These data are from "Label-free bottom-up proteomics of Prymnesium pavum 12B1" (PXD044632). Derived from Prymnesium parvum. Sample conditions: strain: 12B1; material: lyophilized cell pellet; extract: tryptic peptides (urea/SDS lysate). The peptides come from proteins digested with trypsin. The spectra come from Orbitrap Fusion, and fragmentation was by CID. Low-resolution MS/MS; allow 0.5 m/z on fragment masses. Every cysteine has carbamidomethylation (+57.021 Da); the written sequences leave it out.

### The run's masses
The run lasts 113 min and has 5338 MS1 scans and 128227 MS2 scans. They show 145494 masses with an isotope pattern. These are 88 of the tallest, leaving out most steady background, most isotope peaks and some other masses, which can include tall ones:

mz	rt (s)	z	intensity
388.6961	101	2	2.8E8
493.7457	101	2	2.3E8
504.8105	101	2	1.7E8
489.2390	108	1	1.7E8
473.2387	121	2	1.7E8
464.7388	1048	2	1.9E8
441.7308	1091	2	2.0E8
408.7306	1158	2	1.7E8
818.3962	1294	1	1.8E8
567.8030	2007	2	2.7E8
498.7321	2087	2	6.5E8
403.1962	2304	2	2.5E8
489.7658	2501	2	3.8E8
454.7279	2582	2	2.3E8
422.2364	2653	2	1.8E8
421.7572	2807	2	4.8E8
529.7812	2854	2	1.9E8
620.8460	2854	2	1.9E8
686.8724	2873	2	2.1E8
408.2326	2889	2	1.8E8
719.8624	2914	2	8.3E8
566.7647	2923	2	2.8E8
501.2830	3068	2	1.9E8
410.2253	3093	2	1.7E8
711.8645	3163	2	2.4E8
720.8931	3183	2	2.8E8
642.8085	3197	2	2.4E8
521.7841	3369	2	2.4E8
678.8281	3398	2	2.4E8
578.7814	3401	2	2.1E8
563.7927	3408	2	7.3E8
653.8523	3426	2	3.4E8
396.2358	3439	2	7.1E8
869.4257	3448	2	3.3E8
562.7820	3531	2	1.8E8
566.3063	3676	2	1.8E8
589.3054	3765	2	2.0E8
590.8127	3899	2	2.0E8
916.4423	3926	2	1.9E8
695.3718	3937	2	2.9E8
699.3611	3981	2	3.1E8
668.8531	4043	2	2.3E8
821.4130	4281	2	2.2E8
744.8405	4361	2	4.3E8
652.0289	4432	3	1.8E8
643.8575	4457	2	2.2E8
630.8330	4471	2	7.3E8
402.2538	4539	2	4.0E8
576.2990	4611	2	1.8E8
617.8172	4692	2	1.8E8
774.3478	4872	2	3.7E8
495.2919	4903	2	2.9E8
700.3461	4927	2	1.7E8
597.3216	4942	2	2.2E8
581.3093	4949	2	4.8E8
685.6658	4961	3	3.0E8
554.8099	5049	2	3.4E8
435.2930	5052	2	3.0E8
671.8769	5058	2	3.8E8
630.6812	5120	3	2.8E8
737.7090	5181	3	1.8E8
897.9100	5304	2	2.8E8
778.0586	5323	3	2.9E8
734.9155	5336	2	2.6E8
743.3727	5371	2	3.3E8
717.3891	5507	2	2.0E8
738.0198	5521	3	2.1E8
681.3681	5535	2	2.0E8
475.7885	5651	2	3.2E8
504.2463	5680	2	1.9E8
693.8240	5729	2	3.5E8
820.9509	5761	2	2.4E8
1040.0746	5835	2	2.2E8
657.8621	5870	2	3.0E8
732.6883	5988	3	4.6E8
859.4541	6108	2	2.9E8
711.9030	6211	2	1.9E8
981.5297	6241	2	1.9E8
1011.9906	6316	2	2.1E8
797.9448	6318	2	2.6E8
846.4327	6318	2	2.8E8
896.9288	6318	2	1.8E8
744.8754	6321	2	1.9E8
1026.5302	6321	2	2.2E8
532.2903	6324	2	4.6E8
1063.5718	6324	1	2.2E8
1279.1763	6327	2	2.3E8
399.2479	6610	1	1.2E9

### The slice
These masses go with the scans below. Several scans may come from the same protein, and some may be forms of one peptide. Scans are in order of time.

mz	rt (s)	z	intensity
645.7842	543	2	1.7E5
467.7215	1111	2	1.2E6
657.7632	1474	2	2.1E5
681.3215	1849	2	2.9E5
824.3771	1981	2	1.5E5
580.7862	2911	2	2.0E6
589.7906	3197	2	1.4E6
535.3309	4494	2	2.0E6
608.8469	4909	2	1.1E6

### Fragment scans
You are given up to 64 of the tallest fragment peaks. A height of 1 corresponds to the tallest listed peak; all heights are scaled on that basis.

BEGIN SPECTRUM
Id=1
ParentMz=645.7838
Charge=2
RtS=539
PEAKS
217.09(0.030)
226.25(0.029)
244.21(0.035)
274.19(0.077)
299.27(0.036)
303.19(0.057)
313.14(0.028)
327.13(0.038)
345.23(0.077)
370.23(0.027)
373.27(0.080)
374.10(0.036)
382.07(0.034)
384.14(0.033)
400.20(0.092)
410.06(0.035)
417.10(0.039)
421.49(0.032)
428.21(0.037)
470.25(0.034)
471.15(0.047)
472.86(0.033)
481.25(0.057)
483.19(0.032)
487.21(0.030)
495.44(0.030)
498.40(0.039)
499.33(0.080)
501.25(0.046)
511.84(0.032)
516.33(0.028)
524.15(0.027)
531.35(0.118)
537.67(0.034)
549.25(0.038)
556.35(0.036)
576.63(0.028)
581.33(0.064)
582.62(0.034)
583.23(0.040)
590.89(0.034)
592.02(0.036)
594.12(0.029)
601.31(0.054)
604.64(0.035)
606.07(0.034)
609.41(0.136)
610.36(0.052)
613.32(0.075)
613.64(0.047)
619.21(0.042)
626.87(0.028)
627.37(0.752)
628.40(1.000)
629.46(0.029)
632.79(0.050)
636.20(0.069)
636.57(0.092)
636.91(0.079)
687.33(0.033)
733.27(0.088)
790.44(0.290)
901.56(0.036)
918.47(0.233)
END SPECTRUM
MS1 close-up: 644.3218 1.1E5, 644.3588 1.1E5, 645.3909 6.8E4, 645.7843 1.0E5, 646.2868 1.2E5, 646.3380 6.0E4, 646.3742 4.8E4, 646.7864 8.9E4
Peak labels:
303.19 → y3 +GAR
531.35 → y7
733.27 → y9 +SD
790.44 → y10 +G
918.47 → y11 +Q
217.09 → b2 +SE
274.19 → b3 +G
373.27 → b4 +V
501.25 → b5 +Q
400.20 → y5-NH3
483.19 → b5-H2O
627.37 → b7-H2O
345.23 → a4
628.40 → b7-NH3 or y8-H2O
636.57 → p-H2O^2
Likeliest peptide: SEGVQGSDGGGGGAR
Conf.: near certain
Source protein: Procollagen-proline 4-dioxygenase (AB1Y20_017205, A0AB34I7U6)

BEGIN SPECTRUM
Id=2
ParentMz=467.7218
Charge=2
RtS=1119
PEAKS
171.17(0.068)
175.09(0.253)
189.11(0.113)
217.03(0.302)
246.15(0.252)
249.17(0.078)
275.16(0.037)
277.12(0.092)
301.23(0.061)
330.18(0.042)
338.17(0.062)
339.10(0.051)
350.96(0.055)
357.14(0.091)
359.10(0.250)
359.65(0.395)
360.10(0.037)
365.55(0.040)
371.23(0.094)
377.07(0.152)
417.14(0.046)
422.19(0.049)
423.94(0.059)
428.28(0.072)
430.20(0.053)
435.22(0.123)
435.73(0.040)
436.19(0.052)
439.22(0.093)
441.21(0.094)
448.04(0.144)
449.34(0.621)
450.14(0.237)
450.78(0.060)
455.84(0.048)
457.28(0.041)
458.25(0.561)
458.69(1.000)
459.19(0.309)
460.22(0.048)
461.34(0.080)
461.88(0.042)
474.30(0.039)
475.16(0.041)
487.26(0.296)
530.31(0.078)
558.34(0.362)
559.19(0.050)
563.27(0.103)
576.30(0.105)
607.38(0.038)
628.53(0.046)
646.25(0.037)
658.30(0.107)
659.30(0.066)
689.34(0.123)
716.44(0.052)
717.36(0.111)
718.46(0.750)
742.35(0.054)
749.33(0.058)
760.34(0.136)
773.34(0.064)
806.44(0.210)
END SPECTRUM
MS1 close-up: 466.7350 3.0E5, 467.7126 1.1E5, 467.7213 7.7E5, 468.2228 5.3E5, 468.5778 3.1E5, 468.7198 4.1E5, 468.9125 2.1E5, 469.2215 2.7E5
Peak labels:
175.09 → y1 +R
246.15 → y2 +A
487.26 → y4 +QL
558.34 → y5 +A
718.46 → y6 +C
359.65 → y6^2
217.03 → b2 +TD
377.07 → b3 +C
448.04 → b4 +A
576.30 → b5 +Q
689.34 → b6 +L
760.34 → b7 +A
359.10 → b3-H2O
430.20 → b4-H2O
742.35 → b7-H2O
189.11 → a2
458.69 → p-H2O^2
Likeliest peptide: TDCAQLAR
Conf.: near certain
Source protein: Procollagen-proline 4-dioxygenase (AB1Y20_017205, A0AB34I7U6)

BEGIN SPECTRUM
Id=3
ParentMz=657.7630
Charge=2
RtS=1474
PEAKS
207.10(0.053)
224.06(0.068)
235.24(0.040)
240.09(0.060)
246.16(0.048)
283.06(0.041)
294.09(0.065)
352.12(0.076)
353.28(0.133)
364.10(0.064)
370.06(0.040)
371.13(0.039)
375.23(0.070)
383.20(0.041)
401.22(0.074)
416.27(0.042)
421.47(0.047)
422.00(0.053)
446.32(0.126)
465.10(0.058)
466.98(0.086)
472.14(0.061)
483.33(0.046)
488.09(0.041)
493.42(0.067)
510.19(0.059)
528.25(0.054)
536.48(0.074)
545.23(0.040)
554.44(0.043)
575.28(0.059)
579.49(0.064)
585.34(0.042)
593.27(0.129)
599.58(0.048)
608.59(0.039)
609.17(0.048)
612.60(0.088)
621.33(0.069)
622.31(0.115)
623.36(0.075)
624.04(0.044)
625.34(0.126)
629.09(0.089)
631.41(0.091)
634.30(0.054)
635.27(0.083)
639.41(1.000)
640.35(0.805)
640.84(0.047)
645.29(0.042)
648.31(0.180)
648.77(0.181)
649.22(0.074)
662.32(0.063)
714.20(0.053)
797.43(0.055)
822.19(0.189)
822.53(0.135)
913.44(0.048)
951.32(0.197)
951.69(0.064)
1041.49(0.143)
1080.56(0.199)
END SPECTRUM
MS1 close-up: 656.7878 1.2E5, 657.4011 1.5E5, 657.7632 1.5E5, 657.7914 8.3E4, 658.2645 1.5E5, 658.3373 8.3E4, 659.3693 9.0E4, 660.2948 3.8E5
Peak labels:
246.16 → y2 +AR
375.23 → y3 +E
446.32 → y4 +A
575.28 → y5 +E
662.32 → y6 +S
822.19 → y7 +C
951.32 → y8 +E
1080.56 → y9 +E
235.24 → b2 +YA
364.10 → b3 +E
493.42 → b4 +E
645.29 → y6-NH3
635.27 → b5-H2O
207.10 → a2
625.34 → a5
1041.49 → a9
648.77 → p-H2O^2
Likeliest peptide: YAEECSEAEAR
Conf.: near certain
Source protein: Cilia- and flagella-associated protein 58 central coiled coil domain-containing protein (AB1Y20_019446, A0AB34JSE7)

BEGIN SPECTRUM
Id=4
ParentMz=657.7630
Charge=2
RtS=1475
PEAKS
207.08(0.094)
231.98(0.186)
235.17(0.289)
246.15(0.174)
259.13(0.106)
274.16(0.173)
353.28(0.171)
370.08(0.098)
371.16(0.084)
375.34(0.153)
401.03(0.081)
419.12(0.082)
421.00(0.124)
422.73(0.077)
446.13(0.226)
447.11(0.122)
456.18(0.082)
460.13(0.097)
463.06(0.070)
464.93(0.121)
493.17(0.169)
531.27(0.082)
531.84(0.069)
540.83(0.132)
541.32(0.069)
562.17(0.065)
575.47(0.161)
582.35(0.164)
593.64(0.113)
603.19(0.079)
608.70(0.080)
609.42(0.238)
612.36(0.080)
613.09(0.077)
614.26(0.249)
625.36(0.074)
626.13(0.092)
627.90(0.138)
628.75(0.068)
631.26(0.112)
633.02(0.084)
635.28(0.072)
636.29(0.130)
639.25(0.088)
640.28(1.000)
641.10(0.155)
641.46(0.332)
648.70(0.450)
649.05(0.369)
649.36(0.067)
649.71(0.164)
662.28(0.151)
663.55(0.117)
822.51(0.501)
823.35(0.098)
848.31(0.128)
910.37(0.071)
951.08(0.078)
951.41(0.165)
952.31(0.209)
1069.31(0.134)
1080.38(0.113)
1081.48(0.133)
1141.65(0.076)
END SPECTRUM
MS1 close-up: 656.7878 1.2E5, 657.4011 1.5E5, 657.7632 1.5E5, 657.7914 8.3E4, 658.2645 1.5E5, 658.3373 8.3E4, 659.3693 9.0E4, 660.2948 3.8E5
Same precursor as scan 3 and at about the same time. The peaks in common include that scan's y2, y3, y4, y5, y6, y7, y8 and y9.
Peak labels:
246.15 → y2 +AR
375.34 → y3 +E
446.13 → y4 +A
575.47 → y5 +E
662.28 → y6 +S
822.51 → y7 +C
951.41 → y8 +E
1080.38 → y9 +E
540.83 → y9^2
235.17 → b2 +YA
493.17 → b4 +EE
1069.31 → b9
531.84 → y9-H2O^2
635.28 → b5-H2O
207.08 → a2
625.36 → a5
648.70 → p-H2O^2
823.35 → y7 iso1
Likeliest peptide: YAEECSEAEAR
Conf.: near certain
Source protein: Cilia- and flagella-associated protein 58 central coiled coil domain-containing protein (AB1Y20_019446, A0AB34JSE7)

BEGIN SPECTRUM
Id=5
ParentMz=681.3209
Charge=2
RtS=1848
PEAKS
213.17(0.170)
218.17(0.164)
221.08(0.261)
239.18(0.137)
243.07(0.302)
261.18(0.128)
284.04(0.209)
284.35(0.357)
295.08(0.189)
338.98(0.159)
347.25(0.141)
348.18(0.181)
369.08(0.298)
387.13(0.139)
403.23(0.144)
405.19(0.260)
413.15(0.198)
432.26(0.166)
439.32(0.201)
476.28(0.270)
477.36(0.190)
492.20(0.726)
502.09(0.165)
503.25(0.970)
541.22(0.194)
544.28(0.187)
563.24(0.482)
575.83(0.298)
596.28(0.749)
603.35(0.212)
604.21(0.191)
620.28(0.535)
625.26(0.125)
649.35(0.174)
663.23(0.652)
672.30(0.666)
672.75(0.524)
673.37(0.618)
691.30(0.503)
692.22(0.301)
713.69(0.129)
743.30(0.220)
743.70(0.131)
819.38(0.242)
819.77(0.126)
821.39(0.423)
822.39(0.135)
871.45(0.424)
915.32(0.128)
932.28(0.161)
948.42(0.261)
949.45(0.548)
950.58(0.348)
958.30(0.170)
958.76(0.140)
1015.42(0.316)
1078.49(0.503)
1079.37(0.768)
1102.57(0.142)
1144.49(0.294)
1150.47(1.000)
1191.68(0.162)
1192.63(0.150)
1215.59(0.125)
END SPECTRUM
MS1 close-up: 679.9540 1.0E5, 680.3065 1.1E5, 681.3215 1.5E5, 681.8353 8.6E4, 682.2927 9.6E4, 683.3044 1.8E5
Peak labels:
218.17 → y2 +AK
347.25 → y3 +E
476.28 → y4 +E
563.24 → y5 +S
821.39 → y7 +EE
949.45 → y8 +Q
1078.49 → y9 +E
1191.68 → y10 +I
596.28 → y10^2
284.35 → b3 +AVI
413.15 → b4 +E
541.22 → b5 +Q
1015.42 → b9
1144.49 → b10 +E
1215.59 → b11 +A
672.30 → p-H2O^2
822.39 → y7 iso1
950.58 → y8 iso1
1192.63 → y10 iso1
Likeliest peptide: AVIEQEESEEAK
Conf.: near certain
Source protein: Cilia- and flagella-associated protein 58 central coiled coil domain-containing protein (AB1Y20_019446, A0AB34JSE7)

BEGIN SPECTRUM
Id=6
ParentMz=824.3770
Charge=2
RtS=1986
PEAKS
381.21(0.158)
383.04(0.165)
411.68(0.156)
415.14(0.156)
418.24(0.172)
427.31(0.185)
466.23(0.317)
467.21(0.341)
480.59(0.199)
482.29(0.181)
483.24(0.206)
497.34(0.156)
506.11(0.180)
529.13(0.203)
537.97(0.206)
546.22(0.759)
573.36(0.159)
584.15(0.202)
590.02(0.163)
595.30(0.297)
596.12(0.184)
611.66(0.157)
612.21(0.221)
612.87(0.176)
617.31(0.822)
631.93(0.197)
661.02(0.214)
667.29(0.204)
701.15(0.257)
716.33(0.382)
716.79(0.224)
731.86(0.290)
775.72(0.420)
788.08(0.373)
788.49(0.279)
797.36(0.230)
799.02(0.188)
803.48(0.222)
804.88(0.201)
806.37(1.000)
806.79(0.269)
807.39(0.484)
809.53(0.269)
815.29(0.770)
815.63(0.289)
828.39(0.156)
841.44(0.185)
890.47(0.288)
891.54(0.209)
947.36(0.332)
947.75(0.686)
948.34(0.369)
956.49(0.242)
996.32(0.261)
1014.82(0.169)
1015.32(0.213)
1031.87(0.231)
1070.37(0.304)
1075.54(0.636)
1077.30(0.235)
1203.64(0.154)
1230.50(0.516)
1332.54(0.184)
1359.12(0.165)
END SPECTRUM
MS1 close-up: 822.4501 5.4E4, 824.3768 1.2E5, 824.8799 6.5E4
Peak labels:
418.24 → y3 +ENR
546.22 → y4 +Q
617.31 → y5 +A
716.33 → y6 +V
803.48 → y7 +S
890.47 → y8 +S
947.75 → y9 +G
1075.54 → y11 +GA
1203.64 → y12 +Q
1332.54 → y13 +E
573.36 → b5
701.15 → b7 +GA
1230.50 → b13
612.21 → b6-H2O
828.39 → b9-NH3
529.13 → y4-NH3 or y11-H2O^2
815.29 → p-H2O^2
891.54 → y8 iso1
Likeliest peptide: ESVEQGAGSSVAQENR
Conf.: near certain
Source protein: Cilia- and flagella-associated protein 58 central coiled coil domain-containing protein (AB1Y20_019446, A0AB34JSE7)

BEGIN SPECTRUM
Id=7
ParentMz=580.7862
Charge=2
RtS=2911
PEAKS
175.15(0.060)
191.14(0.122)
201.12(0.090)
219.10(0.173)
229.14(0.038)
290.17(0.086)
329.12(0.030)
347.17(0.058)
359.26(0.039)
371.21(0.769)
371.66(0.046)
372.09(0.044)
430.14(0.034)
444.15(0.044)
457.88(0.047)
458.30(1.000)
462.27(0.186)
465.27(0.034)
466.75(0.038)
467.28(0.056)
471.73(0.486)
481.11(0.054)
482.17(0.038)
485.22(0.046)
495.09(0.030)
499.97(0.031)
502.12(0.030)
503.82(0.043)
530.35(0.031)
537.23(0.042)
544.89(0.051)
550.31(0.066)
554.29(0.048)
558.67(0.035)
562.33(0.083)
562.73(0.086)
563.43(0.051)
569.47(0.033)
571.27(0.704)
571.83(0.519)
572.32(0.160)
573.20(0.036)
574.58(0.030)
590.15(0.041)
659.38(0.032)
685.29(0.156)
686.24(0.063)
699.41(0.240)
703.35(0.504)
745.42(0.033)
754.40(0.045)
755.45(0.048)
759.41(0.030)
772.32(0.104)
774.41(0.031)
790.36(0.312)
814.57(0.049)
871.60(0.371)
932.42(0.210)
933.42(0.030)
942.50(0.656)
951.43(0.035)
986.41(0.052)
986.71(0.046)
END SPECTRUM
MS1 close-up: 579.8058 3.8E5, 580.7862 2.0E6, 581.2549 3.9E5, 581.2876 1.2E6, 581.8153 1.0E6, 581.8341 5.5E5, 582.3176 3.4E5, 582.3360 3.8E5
Peak labels:
175.15 → y1 +R
371.21 → y3 +PV
458.30 → y4 +S
571.27 → y5 +L
699.41 → y6 +Q
814.57 → y7 +D
871.60 → y8 +G
942.50 → y9 +A
471.73 → y9^2
219.10 → b2 +SM
290.17 → b3 +A
347.17 → b4 +G
462.27 → b5 +D
590.15 → b6 +Q
703.35 → b7 +L
790.36 → b8 +S
986.41 → b10 +PV
201.12 → b2-H2O
329.12 → b4-H2O
444.15 → b5-H2O
685.29 → b7-H2O
772.32 → b8-H2O
191.14 → a2
562.33 → a6
571.83 → p-H2O^2
Likeliest peptide: SMAGDQLSPVR
Conf.: near certain
Source protein: Procollagen-proline 4-dioxygenase (AB1Y20_017205, A0AB34I7U6)

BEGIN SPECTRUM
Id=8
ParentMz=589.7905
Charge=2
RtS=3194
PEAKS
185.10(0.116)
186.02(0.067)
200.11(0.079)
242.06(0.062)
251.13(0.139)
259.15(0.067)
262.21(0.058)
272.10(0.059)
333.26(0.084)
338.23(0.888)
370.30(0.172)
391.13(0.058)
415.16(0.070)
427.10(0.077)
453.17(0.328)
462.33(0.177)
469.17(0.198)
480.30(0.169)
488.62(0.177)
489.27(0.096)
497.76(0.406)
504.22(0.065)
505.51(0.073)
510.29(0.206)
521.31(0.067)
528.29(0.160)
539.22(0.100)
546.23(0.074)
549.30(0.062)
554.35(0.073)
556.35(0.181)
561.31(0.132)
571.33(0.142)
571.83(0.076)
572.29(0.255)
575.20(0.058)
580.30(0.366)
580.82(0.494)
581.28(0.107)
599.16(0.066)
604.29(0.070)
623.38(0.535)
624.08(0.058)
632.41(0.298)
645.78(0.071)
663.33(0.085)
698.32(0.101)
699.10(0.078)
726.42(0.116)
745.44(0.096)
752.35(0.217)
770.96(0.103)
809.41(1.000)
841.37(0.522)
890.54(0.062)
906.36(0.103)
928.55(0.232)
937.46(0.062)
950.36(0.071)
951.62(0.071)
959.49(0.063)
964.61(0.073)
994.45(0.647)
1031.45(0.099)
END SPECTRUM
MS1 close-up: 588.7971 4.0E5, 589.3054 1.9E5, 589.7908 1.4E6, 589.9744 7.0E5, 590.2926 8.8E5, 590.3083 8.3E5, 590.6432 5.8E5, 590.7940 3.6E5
Peak labels:
338.23 → y2 +YR
453.17 → y3 +D
623.38 → y5 +GL
752.35 → y6 +E
809.41 → y7 +G
937.46 → y8 +Q
469.17 → y8^2
994.45 → y9 +G
497.76 → y9^2
554.35 → y10^2 +L
185.10 → b2 +AL
242.06 → b3 +G
370.30 → b4 +Q
427.10 → b5 +G
556.35 → b6 +E
726.42 → b8 +GL
841.37 → b9 +D
549.30 → y4-NH3
539.22 → b6-NH3
528.29 → a6
580.82 → p-H2O^2
Likeliest peptide: ALGQGEGLDYR
Conf.: near certain
Source protein: Cytochrome b5 heme-binding domain-containing protein (AB1Y20_023437, A0AB34JDZ4)

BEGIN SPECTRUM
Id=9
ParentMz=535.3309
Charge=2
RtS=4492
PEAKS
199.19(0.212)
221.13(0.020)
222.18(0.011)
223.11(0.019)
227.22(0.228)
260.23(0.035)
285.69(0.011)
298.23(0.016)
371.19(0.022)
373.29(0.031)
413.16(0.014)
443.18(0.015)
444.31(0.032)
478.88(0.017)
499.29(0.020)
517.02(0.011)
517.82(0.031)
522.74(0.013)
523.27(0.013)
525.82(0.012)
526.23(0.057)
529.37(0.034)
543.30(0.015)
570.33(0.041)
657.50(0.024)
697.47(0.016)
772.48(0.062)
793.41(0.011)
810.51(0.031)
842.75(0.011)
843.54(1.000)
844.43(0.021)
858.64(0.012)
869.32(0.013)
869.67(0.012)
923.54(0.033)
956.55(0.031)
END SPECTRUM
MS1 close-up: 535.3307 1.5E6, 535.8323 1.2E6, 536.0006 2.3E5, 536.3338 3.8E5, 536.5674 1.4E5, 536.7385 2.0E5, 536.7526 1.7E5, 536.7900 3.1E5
Peak labels:
260.23 → y2 +LK
373.29 → y3 +L
444.31 → y4 +A
657.50 → y6 +NV
772.48 → y7 +D
843.54 → y8 +A
956.55 → y9 +I
227.22 → b2 +II
810.51 → b8
923.54 → b9 +L
199.19 → a2
499.29 → a5
844.43 → y8 iso1
Likeliest peptide: IIADNVALLK
Conf.: near certain
Source protein: Cytochrome b5 heme-binding domain-containing protein (AB1Y20_023437, A0AB34JDZ4)

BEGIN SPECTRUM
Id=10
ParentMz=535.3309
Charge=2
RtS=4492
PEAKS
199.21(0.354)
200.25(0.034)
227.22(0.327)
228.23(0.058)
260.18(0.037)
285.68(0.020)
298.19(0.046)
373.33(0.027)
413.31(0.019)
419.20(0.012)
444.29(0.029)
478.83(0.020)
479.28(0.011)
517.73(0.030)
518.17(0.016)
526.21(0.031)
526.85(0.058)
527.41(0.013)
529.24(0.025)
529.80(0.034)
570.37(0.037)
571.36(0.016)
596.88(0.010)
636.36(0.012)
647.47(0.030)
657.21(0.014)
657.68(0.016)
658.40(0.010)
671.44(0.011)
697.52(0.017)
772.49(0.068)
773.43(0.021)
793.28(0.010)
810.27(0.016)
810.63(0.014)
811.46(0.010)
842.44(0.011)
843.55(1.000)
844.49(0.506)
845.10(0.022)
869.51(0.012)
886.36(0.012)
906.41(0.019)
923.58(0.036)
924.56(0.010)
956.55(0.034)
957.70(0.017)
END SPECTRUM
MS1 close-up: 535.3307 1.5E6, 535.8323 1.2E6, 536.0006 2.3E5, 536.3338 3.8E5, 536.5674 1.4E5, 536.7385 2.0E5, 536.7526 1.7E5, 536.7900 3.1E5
The same precursor as scan 9 and at about the same time. Shared peaks include scan 9's b2, b9, y2, y3, y4, y7, y8 and y9.
Peak labels:
260.18 → y2 +LK
373.33 → y3 +L
444.29 → y4 +A
772.49 → y7 +DNV
843.55 → y8 +A
956.55 → y9 +I
478.83 → y9^2
227.22 → b2 +II
298.19 → b3 +A
923.58 → b9
199.21 → a2
773.43 → y7 iso1
844.49 → y8 iso1
924.56 → b9 iso1
957.70 → y9 iso1
Likeliest peptide: IIADNVALLK
Conf.: near certain
Source protein: Cytochrome b5 heme-binding domain-containing protein (AB1Y20_023437, A0AB34JDZ4)

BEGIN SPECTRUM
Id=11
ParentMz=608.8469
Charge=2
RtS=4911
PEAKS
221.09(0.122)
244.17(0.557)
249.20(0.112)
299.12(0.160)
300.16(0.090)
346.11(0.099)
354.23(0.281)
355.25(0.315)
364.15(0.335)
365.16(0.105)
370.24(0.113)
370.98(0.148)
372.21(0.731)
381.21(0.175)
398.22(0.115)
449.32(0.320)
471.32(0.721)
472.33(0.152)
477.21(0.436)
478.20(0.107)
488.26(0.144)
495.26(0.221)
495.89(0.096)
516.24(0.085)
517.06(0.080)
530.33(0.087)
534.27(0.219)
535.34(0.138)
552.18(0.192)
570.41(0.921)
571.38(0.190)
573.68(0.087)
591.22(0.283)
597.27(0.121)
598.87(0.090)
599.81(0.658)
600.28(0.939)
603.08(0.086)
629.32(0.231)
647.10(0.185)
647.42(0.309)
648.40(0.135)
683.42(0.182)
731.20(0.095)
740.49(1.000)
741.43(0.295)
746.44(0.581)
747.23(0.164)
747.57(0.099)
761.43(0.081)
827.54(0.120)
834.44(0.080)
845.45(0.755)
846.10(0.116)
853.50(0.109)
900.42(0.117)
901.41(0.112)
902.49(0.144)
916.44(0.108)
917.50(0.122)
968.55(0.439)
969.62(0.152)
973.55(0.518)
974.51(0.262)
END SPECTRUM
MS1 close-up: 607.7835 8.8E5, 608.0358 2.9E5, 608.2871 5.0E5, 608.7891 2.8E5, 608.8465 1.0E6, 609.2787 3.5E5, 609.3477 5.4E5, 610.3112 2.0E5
Peak labels:
244.17 → y2 +PK
372.21 → y3 +Q
471.32 → y4 +V
570.41 → y5 +V
683.42 → y6 +L
740.49 → y7 +G
370.98 → y7^2
853.50 → y8 +L
968.55 → y9 +D
249.20 → b2 +FT
364.15 → b3 +D
477.21 → b4 +L
534.27 → b5 +G
647.42 → b6 +L
746.44 → b7 +V
845.45 → b8 +V
973.55 → b9 +Q
354.23 → y3-H2O
355.25 → y3-NH3
346.11 → b3-H2O
516.24 → b5-H2O
629.32 → b6-H2O
827.54 → b8-H2O
221.09 → a2
599.81 → p-H2O^2
365.16 → b3 iso1
472.33 → y4 iso1
478.20 → b4 iso1
571.38 → y5 iso1
648.40 → b6 iso1
741.43 → y7 iso1
969.62 → y9 iso1
974.51 → b9 iso1
Likeliest peptide: FTDLGLVVQPK
Conf.: near certain
Source protein: Procollagen-proline 4-dioxygenase (AB1Y20_017205, A0AB34I7U6)

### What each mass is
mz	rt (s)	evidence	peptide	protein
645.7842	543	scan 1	SEGVQGSDGGGGGAR	Procollagen-proline 4-dioxygenase (A0AB34I7U6)
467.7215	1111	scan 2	TDCAQLAR	Procollagen-proline 4-dioxygenase (A0AB34I7U6)
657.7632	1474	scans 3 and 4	YAEECSEAEAR	Cilia- and flagella-associated protein 58 central coiled coil domain-containing protein (A0AB34JSE7)
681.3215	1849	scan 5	AVIEQEESEEAK	Cilia- and flagella-associated protein 58 central coiled coil domain-containing protein (A0AB34JSE7)
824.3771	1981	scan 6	ESVEQGAGSSVAQENR	Cilia- and flagella-associated protein 58 central coiled coil domain-containing protein (A0AB34JSE7)
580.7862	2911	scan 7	SMAGDQLSPVR	Procollagen-proline 4-dioxygenase (A0AB34I7U6)
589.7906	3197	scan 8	ALGQGEGLDYR	Cytochrome b5 heme-binding domain-containing protein (A0AB34JDZ4)
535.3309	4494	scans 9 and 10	IIADNVALLK	Cytochrome b5 heme-binding domain-containing protein (A0AB34JDZ4)
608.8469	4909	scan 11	FTDLGLVVQPK	Procollagen-proline 4-dioxygenase (A0AB34I7U6)

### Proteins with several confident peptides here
- Scans 1, 2, 7 and 11: 4 peptides of Procollagen-proline 4-dioxygenase (AB1Y20_017205, A0AB34I7U6). These scans cover residues 108-122, 207-214, 361-371 and 458-468 of its 532 residues.
- Scans 3, 4, 5 and 6: 3 peptides of Cilia- and flagella-associated protein 58 central coiled coil domain-containing protein (AB1Y20_019446, A0AB34JSE7). These scans cover residues 132-147, 445-455 and 563-574 of its 1004 residues.
- Scans 8, 9 and 10: 2 peptides of Cytochrome b5 heme-binding domain-containing protein (AB1Y20_023437, A0AB34JDZ4). These scans cover residues 525-535 and 542-551 of its 572 residues.